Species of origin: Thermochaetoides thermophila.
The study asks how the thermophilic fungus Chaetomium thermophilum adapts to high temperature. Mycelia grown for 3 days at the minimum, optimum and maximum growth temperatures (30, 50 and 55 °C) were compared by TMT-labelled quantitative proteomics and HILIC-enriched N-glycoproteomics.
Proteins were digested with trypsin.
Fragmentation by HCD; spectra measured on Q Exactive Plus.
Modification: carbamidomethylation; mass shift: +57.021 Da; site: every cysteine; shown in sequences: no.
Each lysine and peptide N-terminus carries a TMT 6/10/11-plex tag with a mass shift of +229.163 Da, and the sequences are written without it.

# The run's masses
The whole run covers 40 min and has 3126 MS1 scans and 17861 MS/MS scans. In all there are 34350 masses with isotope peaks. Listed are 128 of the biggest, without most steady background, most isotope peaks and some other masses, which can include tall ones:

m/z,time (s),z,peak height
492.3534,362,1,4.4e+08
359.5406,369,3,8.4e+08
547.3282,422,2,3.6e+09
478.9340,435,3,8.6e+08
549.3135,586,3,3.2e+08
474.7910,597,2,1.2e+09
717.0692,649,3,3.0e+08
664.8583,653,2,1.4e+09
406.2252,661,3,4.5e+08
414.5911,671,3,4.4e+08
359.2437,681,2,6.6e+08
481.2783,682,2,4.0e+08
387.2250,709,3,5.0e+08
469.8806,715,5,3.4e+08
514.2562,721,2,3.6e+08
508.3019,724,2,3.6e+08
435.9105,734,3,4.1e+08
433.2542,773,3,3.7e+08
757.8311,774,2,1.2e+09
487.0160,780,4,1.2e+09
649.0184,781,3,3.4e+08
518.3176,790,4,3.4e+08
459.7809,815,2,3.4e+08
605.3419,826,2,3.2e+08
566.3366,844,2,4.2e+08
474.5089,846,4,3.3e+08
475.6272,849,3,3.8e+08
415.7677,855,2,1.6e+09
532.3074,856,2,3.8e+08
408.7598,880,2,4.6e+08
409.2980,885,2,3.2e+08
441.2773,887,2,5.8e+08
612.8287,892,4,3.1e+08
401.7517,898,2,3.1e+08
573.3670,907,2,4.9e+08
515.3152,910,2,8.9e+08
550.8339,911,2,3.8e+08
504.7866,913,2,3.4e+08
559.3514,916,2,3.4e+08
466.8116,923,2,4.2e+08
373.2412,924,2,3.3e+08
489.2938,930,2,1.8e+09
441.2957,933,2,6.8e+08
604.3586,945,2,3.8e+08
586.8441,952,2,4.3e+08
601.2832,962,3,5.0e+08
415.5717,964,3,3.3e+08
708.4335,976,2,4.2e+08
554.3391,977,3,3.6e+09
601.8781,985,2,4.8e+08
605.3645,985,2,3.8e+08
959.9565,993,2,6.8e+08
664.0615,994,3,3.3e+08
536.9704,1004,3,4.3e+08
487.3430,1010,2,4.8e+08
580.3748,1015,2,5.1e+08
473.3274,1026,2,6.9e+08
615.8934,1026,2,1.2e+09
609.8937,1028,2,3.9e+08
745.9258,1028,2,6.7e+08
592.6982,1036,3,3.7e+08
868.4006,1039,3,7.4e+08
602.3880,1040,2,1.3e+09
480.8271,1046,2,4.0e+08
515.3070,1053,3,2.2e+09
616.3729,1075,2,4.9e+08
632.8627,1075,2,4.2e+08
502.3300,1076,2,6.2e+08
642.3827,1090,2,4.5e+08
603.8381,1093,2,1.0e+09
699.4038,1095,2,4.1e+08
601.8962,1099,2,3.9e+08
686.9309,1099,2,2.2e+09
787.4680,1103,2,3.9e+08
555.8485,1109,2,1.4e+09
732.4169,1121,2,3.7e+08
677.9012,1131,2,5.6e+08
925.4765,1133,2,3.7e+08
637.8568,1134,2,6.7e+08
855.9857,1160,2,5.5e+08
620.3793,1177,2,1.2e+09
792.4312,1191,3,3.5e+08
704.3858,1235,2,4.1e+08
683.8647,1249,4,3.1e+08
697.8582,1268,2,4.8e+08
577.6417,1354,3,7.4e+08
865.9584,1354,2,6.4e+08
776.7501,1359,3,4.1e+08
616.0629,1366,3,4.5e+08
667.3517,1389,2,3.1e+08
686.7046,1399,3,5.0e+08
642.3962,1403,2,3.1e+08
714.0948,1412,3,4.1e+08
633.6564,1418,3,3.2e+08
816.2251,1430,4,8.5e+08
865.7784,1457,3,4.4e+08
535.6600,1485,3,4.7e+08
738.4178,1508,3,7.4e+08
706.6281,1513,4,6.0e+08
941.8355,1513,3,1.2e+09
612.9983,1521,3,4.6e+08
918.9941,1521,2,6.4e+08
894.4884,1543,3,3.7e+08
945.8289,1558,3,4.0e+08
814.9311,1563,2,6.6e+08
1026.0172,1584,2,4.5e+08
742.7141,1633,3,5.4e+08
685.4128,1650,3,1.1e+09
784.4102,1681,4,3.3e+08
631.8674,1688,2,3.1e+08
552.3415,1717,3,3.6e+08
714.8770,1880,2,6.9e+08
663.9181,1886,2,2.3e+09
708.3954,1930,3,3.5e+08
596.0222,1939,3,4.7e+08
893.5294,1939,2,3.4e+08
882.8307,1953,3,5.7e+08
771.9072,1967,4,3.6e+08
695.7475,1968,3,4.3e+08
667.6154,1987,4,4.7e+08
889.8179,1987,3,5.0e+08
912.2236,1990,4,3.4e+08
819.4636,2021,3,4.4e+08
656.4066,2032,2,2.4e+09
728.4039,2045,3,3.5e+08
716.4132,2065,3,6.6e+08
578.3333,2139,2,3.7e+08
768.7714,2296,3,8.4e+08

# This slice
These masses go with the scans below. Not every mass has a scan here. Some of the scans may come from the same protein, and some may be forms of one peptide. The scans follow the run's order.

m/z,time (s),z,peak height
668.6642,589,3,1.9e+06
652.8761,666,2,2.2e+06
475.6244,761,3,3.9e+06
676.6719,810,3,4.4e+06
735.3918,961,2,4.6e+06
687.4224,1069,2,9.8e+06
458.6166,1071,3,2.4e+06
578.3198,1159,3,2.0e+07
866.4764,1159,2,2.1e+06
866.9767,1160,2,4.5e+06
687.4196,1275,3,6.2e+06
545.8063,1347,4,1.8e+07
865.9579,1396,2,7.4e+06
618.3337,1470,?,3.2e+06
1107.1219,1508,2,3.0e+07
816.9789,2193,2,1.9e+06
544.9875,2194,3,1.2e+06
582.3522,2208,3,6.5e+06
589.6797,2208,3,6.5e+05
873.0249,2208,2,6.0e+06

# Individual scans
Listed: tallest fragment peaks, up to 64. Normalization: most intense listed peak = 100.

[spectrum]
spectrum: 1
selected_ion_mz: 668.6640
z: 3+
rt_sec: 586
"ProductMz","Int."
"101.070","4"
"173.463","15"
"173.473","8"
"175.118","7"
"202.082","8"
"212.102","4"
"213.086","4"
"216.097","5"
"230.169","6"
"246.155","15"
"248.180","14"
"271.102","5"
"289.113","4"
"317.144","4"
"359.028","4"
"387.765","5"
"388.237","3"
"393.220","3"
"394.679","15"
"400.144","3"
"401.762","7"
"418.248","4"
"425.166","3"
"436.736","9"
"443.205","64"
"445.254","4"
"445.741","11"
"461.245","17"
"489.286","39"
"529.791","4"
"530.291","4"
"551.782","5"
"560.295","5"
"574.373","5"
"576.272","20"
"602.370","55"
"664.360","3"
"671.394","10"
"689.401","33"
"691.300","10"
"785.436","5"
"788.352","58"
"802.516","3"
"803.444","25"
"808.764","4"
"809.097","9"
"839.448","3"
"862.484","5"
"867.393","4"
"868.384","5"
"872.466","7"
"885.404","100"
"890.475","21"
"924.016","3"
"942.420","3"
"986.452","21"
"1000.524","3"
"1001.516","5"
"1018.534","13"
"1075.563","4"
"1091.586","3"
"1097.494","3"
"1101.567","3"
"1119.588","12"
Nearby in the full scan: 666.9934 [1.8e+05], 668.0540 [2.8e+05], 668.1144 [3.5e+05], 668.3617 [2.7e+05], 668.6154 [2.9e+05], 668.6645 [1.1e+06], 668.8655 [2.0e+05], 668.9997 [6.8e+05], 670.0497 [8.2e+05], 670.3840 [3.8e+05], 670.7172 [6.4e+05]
Best match: STAISNSQTPPDDASQR, probability 99%
Matched peaks: 175.118: y1, 461.245: y4, 576.272: y5, 691.300: y6, 788.352: y7, 394.679: y7^2+, 885.404: y8, 443.205: y8^2+, 986.452: y9, 418.248: b2, 489.286: b3, 602.370: b4, 689.401: b5, 803.444: b6, 890.475: b7, 1018.534: b8, 1119.588: b9, 867.393: y8-18, 868.384: y8-17, 671.394: b5-18, 785.436: b6-18, 872.466: b7-18, 1000.524: b8-18, 1001.516: b8-17, 1101.567: b9-18, 574.373: a4, 862.484: a7, 1091.586: a9, 202.082: internal-SN, 213.086: internal-PD, 216.097: internal-SQ, 271.102: internal-SNS-18, 289.113: internal-SNS, 317.144: internal-SQT, 425.166: internal-PPDD, 101.070: Imm-Q, 230.169: cleaved tag

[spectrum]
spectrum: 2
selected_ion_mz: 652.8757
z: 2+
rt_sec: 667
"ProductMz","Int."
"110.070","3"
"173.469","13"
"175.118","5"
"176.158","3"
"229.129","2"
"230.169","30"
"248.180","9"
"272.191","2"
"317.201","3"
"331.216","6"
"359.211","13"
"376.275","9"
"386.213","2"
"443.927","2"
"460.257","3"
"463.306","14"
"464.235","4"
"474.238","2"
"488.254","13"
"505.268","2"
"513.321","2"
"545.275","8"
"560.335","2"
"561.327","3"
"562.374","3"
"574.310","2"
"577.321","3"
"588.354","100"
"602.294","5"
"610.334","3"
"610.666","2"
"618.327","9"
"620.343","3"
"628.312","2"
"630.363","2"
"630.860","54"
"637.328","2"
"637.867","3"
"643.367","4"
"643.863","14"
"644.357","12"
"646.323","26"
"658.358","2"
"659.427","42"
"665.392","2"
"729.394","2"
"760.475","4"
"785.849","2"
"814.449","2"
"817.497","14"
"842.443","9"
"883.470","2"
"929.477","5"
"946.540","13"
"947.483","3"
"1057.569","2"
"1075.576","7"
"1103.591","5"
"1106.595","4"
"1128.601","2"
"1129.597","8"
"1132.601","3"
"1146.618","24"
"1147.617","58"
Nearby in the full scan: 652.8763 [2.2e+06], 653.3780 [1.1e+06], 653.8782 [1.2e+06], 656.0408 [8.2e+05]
Best match: EEGTPVSK, probability 99%
Matched peaks: 376.275: y1, 463.306: y2, 562.374: y3, 659.427: y4, 760.475: y5, 817.497: y6, 946.540: y7, 359.211: b1, 488.254: b2, 545.275: b3, 646.323: b4, 842.443: b6, 929.477: b7, 628.312: b4-18, 331.216: a1, 460.257: a2, 618.327: a4, 814.449: a6, 643.863: prec-18^2+, 644.357: prec-17^2+, 230.169: cleaved tag

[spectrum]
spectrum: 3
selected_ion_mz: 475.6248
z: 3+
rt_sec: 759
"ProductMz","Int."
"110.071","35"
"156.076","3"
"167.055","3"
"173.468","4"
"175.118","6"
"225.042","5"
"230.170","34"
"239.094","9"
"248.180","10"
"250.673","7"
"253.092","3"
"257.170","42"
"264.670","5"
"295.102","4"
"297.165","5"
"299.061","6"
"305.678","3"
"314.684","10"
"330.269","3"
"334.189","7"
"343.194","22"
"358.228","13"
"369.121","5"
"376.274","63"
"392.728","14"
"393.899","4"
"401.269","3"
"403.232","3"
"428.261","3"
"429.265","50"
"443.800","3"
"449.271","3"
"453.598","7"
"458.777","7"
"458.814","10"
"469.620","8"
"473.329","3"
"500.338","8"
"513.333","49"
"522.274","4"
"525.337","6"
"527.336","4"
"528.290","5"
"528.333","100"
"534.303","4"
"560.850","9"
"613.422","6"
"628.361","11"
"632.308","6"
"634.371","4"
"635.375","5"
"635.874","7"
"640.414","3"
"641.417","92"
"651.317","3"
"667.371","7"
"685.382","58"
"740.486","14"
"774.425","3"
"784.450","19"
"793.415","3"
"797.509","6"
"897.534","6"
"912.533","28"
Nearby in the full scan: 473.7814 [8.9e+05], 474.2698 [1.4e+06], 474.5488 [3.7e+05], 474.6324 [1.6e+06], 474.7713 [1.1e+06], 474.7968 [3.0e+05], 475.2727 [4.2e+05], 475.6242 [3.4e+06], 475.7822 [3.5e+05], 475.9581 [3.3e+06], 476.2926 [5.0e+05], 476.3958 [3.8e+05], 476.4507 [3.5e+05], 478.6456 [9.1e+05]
Best match: QAVLVGDHK, probability 99%
Matched peaks: 376.274: y1, 513.333: y2, 257.170: y2^2+, 628.361: y3, 314.684: y3^2+, 685.382: y4, 343.194: y4^2+, 784.450: y5, 392.728: y5^2+, 897.534: y6, 449.271: y6^2+, 358.228: b1, 429.265: b2, 528.333: b3, 641.417: b4, 740.486: b5, 797.509: b6, 912.533: b7, 305.678: y3-18^2+, 667.371: y4-18, 334.189: y4-18^2+, 401.269: a2, 500.338: a3, 613.422: a4, 469.620: prec-18^3+, 253.092: internal-DH, 110.071: Imm-H, 230.170: cleaved tag

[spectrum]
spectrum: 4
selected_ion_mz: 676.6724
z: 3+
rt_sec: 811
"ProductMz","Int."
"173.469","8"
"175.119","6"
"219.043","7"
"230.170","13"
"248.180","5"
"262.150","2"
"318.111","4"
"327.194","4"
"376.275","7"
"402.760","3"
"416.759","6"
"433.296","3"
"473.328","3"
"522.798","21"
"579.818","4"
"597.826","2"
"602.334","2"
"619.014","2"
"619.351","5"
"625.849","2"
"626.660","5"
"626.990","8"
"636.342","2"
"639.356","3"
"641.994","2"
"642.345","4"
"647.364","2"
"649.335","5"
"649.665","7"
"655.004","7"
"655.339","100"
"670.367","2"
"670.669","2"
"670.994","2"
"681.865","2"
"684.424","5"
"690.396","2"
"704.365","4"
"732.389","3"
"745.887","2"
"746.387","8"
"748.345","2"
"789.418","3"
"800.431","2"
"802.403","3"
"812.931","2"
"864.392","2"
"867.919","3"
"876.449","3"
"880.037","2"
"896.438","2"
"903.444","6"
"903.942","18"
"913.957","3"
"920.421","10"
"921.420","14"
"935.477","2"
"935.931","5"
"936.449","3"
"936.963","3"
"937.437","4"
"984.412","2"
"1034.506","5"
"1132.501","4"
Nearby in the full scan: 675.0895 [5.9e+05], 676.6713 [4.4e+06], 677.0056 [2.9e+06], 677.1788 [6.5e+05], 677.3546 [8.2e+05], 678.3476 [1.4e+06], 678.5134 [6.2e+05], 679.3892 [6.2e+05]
Best match: MNKPDNFGEM[Oxidation]QSR, probability 90%
Matched peaks: 175.119: y1, 262.150: y2, 984.412: y8, 416.759: b3^2+, 522.798: b5^2+, 579.818: b6^2+, 681.865: b8^2+, 746.387: b9^2+, 920.421: y8-64, 1132.501: y10-64, 655.339: prec-64^3+, 670.669: prec-18^3+, 670.994: prec-17^3+, 230.170: cleaved tag

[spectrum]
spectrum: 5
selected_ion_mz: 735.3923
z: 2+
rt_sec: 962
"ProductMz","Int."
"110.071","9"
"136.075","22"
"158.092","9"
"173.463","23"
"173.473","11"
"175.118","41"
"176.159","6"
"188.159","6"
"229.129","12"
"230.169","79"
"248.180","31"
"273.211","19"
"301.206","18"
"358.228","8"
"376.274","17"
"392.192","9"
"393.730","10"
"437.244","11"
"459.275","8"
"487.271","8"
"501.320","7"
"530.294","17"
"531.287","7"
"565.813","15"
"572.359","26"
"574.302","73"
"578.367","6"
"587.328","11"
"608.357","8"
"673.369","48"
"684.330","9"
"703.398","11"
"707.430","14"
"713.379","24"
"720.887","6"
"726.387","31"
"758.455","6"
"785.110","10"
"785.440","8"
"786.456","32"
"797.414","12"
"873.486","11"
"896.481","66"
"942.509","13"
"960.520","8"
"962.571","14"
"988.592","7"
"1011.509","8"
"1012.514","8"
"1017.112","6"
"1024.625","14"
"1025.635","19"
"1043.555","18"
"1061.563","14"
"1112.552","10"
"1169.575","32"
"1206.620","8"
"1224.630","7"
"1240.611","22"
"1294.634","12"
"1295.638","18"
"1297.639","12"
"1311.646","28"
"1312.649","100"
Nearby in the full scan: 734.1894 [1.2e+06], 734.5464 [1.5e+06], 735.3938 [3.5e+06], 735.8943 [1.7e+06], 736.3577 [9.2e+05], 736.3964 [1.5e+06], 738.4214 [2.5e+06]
Best match: AGTDVISSTYAR, probability 99%
Matched peaks: 175.118: y1, 684.330: y6, 797.414: y7, 896.481: y8, 1011.509: y9, 1112.552: y10, 1169.575: y11, 301.206: b1, 358.228: b2, 459.275: b3, 574.302: b4, 673.369: b5, 786.456: b6, 873.486: b7, 960.520: b8, 1061.563: b9, 1224.630: b10, 158.092: y1-17, 229.129: y2-17, 392.192: y3-17, 942.509: b8-18, 1043.555: b9-18, 1206.620: b10-18, 273.211: a1, 758.455: a6, 726.387: prec-18^2+, 136.075: Imm-Y, 230.169: cleaved tag, 1012.514: y9 isotope

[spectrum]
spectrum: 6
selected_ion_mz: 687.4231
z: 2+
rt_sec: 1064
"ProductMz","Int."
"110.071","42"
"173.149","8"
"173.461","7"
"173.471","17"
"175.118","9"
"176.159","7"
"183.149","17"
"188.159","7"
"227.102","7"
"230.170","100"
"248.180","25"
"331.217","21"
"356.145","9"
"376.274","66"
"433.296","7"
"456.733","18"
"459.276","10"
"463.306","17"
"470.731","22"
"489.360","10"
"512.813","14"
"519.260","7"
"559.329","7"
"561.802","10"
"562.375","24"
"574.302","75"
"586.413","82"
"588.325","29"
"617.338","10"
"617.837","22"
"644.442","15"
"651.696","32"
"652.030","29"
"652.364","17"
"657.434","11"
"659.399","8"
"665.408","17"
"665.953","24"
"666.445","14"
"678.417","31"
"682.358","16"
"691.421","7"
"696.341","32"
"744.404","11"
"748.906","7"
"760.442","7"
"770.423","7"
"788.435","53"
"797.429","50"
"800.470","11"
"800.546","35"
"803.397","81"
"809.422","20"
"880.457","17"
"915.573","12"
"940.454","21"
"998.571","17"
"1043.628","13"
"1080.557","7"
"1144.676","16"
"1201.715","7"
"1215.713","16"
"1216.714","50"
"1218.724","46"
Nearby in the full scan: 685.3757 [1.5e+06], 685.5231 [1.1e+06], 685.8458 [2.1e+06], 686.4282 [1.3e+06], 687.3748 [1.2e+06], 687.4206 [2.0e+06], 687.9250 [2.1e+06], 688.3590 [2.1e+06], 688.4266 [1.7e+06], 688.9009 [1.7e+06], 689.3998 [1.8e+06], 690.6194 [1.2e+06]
Best match: TQDLTPIK, probability 99%
Matched peaks: 376.274: y1, 489.360: y2, 586.413: y3, 800.546: y5, 915.573: y6, 1043.628: y7, 331.217: b1, 459.276: b2, 574.302: b3, 788.435: b5, 998.571: b7, 770.423: b5-18, 760.442: a5, 678.417: prec-18^2+, 230.170: cleaved tag

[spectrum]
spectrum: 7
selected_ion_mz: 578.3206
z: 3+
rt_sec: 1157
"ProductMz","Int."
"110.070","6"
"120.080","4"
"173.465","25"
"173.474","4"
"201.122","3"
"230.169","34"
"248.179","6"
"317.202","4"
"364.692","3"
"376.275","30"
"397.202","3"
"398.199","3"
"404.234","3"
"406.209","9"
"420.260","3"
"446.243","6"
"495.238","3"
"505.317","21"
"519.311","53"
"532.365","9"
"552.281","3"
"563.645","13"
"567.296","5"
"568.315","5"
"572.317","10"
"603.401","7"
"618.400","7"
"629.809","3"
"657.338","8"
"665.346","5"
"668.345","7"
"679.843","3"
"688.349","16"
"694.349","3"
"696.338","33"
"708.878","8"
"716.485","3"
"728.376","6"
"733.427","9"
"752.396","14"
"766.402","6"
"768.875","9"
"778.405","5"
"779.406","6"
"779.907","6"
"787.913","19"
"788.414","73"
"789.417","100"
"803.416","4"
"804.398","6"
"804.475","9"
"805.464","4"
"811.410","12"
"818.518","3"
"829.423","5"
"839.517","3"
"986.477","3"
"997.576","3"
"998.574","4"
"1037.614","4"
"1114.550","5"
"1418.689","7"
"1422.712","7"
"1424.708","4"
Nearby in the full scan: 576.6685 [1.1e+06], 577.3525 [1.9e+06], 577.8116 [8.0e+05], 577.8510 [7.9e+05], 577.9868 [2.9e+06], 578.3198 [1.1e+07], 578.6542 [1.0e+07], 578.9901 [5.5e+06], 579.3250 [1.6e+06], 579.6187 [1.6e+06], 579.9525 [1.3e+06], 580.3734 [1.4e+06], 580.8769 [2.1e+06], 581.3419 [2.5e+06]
Best match: ESPNATVADLEK via the M+1 peak, probability 98%
Matched peaks: 376.275: y1, 505.317: y2, 618.400: y3, 733.427: y4, 446.243: b2, 657.338: b4, 728.376: b5, 829.423: b6, 1114.550: b9, 811.410: b6-18, 572.317: prec-17^3+, 230.169: cleaved tag

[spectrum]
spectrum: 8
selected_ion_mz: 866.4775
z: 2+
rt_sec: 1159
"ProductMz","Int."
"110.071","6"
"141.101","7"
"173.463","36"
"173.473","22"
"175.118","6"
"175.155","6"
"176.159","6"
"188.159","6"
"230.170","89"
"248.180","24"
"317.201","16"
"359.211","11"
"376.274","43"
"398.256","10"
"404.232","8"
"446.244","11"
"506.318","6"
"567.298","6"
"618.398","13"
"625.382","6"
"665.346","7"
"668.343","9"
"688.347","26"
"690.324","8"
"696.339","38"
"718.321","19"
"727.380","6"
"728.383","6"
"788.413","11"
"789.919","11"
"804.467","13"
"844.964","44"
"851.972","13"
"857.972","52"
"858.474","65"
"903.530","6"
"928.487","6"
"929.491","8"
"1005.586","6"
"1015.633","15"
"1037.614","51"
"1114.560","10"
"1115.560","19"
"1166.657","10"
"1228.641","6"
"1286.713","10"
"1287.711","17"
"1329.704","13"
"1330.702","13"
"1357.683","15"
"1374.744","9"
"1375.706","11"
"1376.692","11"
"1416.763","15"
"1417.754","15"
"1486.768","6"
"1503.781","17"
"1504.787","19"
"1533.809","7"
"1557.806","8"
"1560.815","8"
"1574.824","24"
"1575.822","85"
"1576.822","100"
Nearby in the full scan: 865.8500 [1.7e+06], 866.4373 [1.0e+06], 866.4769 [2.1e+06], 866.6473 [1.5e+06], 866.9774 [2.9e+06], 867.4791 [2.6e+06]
Best match: ESPNATVADLEK, probability 99%
Matched peaks: 376.274: y1, 618.398: y3, 804.467: y5, 903.530: y6, 1286.713: y10, 359.211: b1, 446.244: b2, 728.383: b5, 928.487: b7, 1114.560: b9, 857.972: prec-17^2+, 230.170: cleaved tag, 858.474: prec-17^2+ isotope

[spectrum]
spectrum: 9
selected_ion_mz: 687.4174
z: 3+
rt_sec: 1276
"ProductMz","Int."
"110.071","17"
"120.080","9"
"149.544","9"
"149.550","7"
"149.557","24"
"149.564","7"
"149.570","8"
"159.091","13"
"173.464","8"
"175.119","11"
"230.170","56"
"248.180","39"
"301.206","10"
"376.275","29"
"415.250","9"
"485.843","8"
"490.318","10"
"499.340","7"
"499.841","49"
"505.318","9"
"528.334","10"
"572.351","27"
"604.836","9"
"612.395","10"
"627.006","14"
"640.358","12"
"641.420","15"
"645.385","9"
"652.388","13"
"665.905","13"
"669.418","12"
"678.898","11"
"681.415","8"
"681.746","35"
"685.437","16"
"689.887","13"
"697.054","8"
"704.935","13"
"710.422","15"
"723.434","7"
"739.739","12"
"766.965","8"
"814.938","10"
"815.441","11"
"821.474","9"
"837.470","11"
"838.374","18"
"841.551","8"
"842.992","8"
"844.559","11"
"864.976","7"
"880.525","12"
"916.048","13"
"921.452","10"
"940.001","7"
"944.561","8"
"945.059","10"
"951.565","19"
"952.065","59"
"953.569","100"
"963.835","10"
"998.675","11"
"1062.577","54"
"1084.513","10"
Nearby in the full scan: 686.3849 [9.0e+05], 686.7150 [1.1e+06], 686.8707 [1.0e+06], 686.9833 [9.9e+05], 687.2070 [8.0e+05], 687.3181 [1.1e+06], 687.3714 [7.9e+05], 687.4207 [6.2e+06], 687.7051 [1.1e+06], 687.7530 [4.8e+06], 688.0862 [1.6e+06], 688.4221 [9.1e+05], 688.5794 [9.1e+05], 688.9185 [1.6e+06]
Best match: ANILKPQNAFEK, probability 99%
Matched peaks: 376.275: y1, 505.318: y2, 652.388: y3, 837.470: y5, 1062.577: y7, 710.422: y8^2+, 766.965: y9^2+, 880.525: y11^2+, 301.206: b1, 415.250: b2, 528.334: b3, 641.420: b4, 998.675: b5, 499.841: b5^2+, 612.395: b7^2+, 669.418: b8^2+, 704.935: b9^2+, 842.992: b11^2+, 681.415: prec-18^3+, 681.746: prec-17^3+, 120.080: Imm-F, 230.170: cleaved tag

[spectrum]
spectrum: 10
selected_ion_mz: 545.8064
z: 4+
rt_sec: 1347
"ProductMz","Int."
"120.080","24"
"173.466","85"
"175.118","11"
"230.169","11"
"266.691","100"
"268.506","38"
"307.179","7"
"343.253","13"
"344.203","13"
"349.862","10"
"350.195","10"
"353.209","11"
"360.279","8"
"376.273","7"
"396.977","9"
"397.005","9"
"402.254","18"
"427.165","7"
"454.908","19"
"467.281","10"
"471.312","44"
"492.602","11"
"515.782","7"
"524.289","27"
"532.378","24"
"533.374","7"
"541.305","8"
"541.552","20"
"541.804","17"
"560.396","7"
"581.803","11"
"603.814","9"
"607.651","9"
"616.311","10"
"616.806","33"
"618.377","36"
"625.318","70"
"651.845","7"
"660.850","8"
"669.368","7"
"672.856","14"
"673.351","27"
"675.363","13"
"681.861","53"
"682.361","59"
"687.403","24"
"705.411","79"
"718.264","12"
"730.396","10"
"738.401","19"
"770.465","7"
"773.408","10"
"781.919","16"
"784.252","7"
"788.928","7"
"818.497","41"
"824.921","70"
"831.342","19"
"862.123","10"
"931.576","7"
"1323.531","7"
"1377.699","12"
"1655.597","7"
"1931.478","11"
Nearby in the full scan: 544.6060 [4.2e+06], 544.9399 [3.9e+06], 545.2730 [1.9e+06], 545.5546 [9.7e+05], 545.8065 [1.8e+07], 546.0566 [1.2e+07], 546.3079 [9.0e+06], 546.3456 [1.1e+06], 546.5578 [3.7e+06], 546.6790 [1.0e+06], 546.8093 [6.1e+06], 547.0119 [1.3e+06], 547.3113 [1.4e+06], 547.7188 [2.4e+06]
Best match: IQFSILSDEDRDKR, probability 99%
Matched peaks: 175.118: y1, 532.378: y2, 266.691: y2^2+, 402.254: y4^2+, 268.506: y4^3+, 524.289: y6^2+, 349.862: y6^3+, 581.803: y7^2+, 625.318: y8^2+, 681.861: y9^2+, 454.908: y9^3+, 738.401: y10^2+, 492.602: y10^3+, 781.919: y11^2+, 343.253: b1, 471.312: b2, 618.377: b3, 705.411: b4, 818.497: b5, 931.576: b6, 1377.699: b10, 824.921: b12^2+, 669.368: b13^3+, 515.782: y6-17^2+, 616.311: y8-18^2+, 616.806: y8-17^2+, 672.856: y9-18^2+, 673.351: y9-17^2+, 773.408: y11-17^2+, 687.403: b4-18, 541.305: prec-18^4+, 541.552: prec-17^4+, 120.080: Imm-F, 230.169: cleaved tag, 350.195: y6^3+ isotope, 541.804: prec-17^4+ isotope, 682.361: y9^2+ isotope

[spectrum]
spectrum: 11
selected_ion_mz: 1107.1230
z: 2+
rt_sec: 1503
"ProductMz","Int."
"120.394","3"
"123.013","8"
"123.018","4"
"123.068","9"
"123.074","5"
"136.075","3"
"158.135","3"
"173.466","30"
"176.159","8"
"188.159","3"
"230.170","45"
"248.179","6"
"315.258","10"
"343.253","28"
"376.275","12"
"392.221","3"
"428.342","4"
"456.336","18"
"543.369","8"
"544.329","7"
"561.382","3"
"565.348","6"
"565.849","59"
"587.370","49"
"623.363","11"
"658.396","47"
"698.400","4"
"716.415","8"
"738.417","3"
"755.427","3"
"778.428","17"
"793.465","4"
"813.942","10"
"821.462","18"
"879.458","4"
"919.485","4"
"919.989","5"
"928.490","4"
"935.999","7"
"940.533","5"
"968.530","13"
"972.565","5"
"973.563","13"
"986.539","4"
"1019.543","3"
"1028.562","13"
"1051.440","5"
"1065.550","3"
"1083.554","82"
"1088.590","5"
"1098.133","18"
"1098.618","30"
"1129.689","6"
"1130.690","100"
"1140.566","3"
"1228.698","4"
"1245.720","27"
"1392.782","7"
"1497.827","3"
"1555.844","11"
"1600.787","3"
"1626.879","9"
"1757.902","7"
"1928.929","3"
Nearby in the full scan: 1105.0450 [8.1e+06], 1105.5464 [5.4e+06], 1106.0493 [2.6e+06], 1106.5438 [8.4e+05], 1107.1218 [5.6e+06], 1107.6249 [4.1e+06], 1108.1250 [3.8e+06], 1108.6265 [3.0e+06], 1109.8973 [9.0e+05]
Best match: unidentified

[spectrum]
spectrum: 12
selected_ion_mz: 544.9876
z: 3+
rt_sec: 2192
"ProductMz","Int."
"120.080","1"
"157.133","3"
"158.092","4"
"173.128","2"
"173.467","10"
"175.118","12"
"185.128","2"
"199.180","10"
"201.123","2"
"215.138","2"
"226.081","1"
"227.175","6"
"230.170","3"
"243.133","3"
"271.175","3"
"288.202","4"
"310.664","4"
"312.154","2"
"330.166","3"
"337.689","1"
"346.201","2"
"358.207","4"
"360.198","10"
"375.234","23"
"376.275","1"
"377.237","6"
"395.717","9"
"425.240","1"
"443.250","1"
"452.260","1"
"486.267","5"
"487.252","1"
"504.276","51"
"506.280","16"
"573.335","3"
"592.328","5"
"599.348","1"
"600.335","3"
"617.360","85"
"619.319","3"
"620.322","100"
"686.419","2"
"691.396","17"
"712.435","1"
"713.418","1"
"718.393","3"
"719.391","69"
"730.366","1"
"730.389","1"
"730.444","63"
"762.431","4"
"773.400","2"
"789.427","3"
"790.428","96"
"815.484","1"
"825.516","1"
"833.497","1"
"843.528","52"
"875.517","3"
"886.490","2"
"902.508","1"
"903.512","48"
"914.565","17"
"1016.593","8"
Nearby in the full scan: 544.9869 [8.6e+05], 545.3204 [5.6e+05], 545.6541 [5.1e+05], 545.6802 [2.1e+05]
Best match: FENVALLLESLR, probability 99%
Matched peaks: 175.118: y1, 288.202: y2, 375.234: y3, 504.276: y4, 617.360: y5, 730.444: y6, 843.528: y7, 914.565: y8, 377.237: b1, 506.280: b2, 620.322: b3, 719.391: b4, 790.428: b5, 903.512: b6, 1016.593: b7, 158.092: y1-17, 271.175: y2-17, 358.207: y3-17, 486.267: y4-18, 487.252: y4-17, 599.348: y5-18, 600.335: y5-17, 712.435: y6-18, 713.418: y6-17, 825.516: y7-18, 773.400: b5-17, 886.490: b6-17, 592.328: a3, 691.396: a4, 762.431: a5, 875.517: a6, 157.133: internal-AL-28, 173.128: internal-SL-28, 185.128: internal-AL, 199.180: internal-LL-28, 201.123: internal-SL, 215.138: internal-LE-28, 227.175: internal-LL, 243.133: internal-LE, 312.154: internal-LES-18, 330.166: internal-LES, 443.250: internal-LLES, 120.080: Imm-F, 230.170: cleaved tag

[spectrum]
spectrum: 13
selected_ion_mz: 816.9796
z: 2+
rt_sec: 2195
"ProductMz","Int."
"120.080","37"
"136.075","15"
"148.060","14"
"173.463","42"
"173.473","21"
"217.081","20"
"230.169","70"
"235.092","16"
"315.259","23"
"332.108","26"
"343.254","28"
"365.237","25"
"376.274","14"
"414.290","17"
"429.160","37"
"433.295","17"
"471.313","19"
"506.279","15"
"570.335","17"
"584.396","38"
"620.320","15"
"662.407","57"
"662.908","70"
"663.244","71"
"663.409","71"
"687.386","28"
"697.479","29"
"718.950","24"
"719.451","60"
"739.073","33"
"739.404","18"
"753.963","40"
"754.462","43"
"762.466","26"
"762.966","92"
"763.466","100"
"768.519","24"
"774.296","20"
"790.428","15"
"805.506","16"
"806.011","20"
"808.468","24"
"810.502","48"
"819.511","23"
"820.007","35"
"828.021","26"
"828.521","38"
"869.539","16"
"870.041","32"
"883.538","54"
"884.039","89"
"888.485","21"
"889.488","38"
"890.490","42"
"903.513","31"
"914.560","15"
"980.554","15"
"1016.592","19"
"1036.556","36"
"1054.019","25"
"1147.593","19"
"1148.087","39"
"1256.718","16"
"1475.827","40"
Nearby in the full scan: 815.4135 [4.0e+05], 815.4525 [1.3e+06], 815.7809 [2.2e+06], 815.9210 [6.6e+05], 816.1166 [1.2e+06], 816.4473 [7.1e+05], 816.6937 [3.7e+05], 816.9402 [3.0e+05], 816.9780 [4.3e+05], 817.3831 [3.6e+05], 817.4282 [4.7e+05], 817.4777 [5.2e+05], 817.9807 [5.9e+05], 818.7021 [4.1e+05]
The same neutral mass as scan 12, at another charge and at about the same time. The peaks in common include scan 12's b2, b3, b5, b6, b7 and y8.
Best match: FENVALLLESLR, probability 90%
Matched peaks: 914.560: y8, 1256.718: y11, 506.279: b2, 620.320: b3, 790.428: b5, 903.513: b6, 1016.592: b7, 808.468: prec-17^2+, 120.080: Imm-F, 230.169: cleaved tag

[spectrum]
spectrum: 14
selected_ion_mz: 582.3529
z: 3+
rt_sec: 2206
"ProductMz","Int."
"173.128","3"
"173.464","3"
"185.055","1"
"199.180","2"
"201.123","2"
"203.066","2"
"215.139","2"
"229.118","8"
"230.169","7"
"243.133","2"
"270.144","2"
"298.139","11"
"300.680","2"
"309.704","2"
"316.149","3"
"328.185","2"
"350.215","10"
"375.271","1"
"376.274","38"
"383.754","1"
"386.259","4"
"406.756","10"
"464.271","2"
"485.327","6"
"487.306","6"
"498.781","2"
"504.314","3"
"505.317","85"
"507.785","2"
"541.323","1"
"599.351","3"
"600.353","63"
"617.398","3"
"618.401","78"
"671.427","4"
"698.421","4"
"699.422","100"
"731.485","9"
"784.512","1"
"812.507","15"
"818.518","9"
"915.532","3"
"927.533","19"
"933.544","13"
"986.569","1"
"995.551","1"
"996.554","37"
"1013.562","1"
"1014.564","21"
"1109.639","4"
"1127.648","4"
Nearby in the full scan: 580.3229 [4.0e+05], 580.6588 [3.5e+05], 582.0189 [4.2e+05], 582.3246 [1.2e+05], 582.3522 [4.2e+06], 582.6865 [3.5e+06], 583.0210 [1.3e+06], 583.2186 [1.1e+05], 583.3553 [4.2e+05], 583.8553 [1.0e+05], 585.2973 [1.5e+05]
Best match: GVVDVIDSLLEK, probability 99%
Matched peaks: 376.274: y1, 505.317: y2, 618.401: y3, 309.704: y3^2+, 731.485: y4, 818.518: y5, 933.544: y6, 386.259: b2, 485.327: b3, 600.353: b4, 699.422: b5, 812.507: b6, 927.533: b7, 1014.564: b8, 1127.648: b9, 487.306: y2-18, 915.532: y6-18, 996.554: b8-18, 1109.639: b9-18, 671.427: a5, 784.512: a6, 986.569: a8, 173.128: internal-SL-28, 185.055: internal-DS-18, 201.123: internal-SL, 203.066: internal-DS, 215.139: internal-LE-28, 229.118: internal-ID, 243.133: internal-LE, 298.139: internal-IDS-18, 316.149: internal-IDS, 328.185: internal-DVI, 230.169: cleaved tag

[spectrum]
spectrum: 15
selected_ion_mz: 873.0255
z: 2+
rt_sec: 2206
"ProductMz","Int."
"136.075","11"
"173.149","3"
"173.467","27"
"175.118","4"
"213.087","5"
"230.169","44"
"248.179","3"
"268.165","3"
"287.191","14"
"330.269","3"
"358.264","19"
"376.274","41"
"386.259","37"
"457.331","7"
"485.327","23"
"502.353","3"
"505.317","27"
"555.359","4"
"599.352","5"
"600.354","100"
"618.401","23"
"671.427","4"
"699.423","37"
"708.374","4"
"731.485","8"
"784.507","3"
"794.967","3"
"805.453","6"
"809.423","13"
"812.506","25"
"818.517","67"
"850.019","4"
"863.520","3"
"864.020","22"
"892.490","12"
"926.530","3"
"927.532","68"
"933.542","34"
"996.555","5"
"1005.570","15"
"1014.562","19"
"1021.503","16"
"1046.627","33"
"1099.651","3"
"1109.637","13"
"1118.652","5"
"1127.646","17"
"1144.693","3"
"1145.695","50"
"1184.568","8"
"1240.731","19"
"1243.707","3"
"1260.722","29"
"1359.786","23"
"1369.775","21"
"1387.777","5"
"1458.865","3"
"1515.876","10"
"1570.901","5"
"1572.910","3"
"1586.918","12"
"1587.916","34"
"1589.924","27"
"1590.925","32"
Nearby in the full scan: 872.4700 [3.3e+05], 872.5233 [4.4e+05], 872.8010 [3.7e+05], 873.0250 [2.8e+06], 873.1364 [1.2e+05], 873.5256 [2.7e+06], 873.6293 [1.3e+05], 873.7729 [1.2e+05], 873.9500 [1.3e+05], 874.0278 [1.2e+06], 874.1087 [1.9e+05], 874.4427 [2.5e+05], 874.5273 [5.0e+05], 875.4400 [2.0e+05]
The same neutral mass as scan 14, at another charge and at about the same time. The peaks in common include scan 14's b8, b9, y1, y2, y3, y4, y5 and y6.
Best match: GVVDVIDSLLEK, probability 99%
Matched peaks: 376.274: y1, 505.317: y2, 618.401: y3, 731.485: y4, 818.517: y5, 933.542: y6, 1046.627: y7, 1145.695: y8, 1260.722: y9, 1359.786: y10, 1458.865: y11, 287.191: b1, 386.259: b2, 485.327: b3, 600.354: b4, 699.423: b5, 812.506: b6, 927.532: b7, 1014.562: b8, 1127.646: b9, 1240.731: b10, 1369.775: b11, 996.555: b8-18, 1109.637: b9-18, 358.264: a2, 457.331: a3, 671.427: a5, 784.507: a6, 1099.651: a9, 864.020: prec-18^2+, 230.169: cleaved tag
Probably co-isolated: TETFTPDYIAQIISSYPGLIR (3+), giving 175.118: y1, 555.359: y5, 708.374: b4, 805.453: y7, 809.423: b5, 892.490: y8, 1005.570: y9, 1021.503: b7, 1118.652: y10, 1184.568: b8

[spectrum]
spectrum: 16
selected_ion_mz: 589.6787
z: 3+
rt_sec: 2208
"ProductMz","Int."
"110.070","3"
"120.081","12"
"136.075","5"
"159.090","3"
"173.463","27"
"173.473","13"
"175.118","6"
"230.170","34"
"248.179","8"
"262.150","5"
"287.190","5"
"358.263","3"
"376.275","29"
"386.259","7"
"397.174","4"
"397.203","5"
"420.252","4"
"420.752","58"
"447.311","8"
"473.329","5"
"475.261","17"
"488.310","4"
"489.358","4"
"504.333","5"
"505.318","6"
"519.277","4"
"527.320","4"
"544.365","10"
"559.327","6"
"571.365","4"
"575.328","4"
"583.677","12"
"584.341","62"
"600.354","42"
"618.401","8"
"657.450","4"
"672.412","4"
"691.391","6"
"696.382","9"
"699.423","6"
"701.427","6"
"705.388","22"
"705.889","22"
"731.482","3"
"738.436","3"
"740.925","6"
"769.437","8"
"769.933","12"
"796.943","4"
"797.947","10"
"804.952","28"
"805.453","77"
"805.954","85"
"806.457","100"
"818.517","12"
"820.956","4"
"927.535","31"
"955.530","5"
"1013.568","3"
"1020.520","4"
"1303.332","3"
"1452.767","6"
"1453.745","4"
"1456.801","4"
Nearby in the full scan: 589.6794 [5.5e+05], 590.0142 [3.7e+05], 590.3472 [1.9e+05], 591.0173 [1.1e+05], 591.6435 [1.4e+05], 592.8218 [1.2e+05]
Compared with scan 14, the neutral mass is about 21.98 Da heavier. Recurring here: that scan's b2, b4, b5, y1, y2, y3, y4 and y5. Moved by the same mass: that scan's y6 to 955.530.
Best match: GVVDVIDSLLEK + a sodium ion in place of a proton (+21.982 Da) (site open), probability 90%
Matched peaks: 376.275: y1, 505.318: y2, 618.401: y3, 731.482: y4, 818.517: y5, 955.530: y6, 584.341: y8^2+, 691.391: y10^2+, 740.925: y11^2+, 287.190: b1, 386.259: b2, 600.354: b4, 699.423: b5, 358.263: a2, 583.677: prec-18^3+, 230.170: cleaved tag

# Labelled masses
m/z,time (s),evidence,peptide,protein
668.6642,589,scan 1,STAISNSQTPPDDASQR,R3H domain-containing protein (G0SDJ4)
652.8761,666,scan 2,EEGTPVSK,R3H domain-containing protein (G0SDJ4)
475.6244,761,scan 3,QAVLVGDHK,Eliminates the production of nonsense-containing-like protein (G0SE91)
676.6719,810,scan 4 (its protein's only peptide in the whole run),MNKPDNFGEM[Oxidation]QSR,Putative ER to golgi transport protein (G0SHR0) (rests on one peptide)
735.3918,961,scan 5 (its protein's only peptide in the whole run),AGTDVISSTYAR,Uncharacterized protein (G0RYR1) (rests on one peptide)
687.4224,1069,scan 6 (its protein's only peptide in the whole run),TQDLTPIK,Protein HGH1 homolog (G0S5J3) (rests on one peptide)
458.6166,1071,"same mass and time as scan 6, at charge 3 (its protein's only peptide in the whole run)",TQDLTPIK,Protein HGH1 homolog (G0S5J3) (rests on one peptide)
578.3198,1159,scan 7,ESPNATVADLEK via the M+1 peak,Eliminates the production of nonsense-containing-like protein (G0SE91)
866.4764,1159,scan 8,ESPNATVADLEK,Eliminates the production of nonsense-containing-like protein (G0SE91)
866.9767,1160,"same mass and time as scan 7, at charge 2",ESPNATVADLEK via the M+1 peak,Eliminates the production of nonsense-containing-like protein (G0SE91)
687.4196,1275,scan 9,ANILKPQNAFEK,Exosome complex exonuclease rrp6-like protein (G0S289)
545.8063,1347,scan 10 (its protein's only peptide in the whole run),IQFSILSDEDRDKR,adenosine deaminase (G0SA49) (rests on one peptide)
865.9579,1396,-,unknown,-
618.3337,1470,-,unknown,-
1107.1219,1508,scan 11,unknown,-
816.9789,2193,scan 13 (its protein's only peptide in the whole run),FENVALLLESLR,Uncharacterized protein (G0SGL9) (rests on one peptide)
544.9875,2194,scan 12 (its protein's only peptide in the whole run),FENVALLLESLR,Uncharacterized protein (G0SGL9) (rests on one peptide)
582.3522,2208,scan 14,GVVDVIDSLLEK,Exosome complex exonuclease rrp6-like protein (G0S289)
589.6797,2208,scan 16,GVVDVIDSLLEK + a sodium ion in place of a proton (+21.982 Da) (site open),Exosome complex exonuclease rrp6-like protein (G0S289)
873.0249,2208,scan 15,GVVDVIDSLLEK,Exosome complex exonuclease rrp6-like protein (G0S289)

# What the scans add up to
- Scans 1 and 2: 2 peptides of R3H domain-containing protein (CTHT_0052000, G0SDJ4, Chaetomium thermophilum). These scans cover residues 44-51 and 116-132 of its 801 residues.
- Scans 3, 7 and 8: 2 peptides of Eliminates the production of nonsense-containing-like protein (CTHT_0062910, G0SE91, Chaetomium thermophilum). These scans cover residues 252-263 and 642-650 of its 1098 residues.
- Scans 9, 14, 15 and 16: 2 peptides of Exosome complex exonuclease rrp6-like protein (CTHT_0016380, G0S289, Chaetomium thermophilum). These scans cover residues 90-101 and 144-155 of its 859 residues.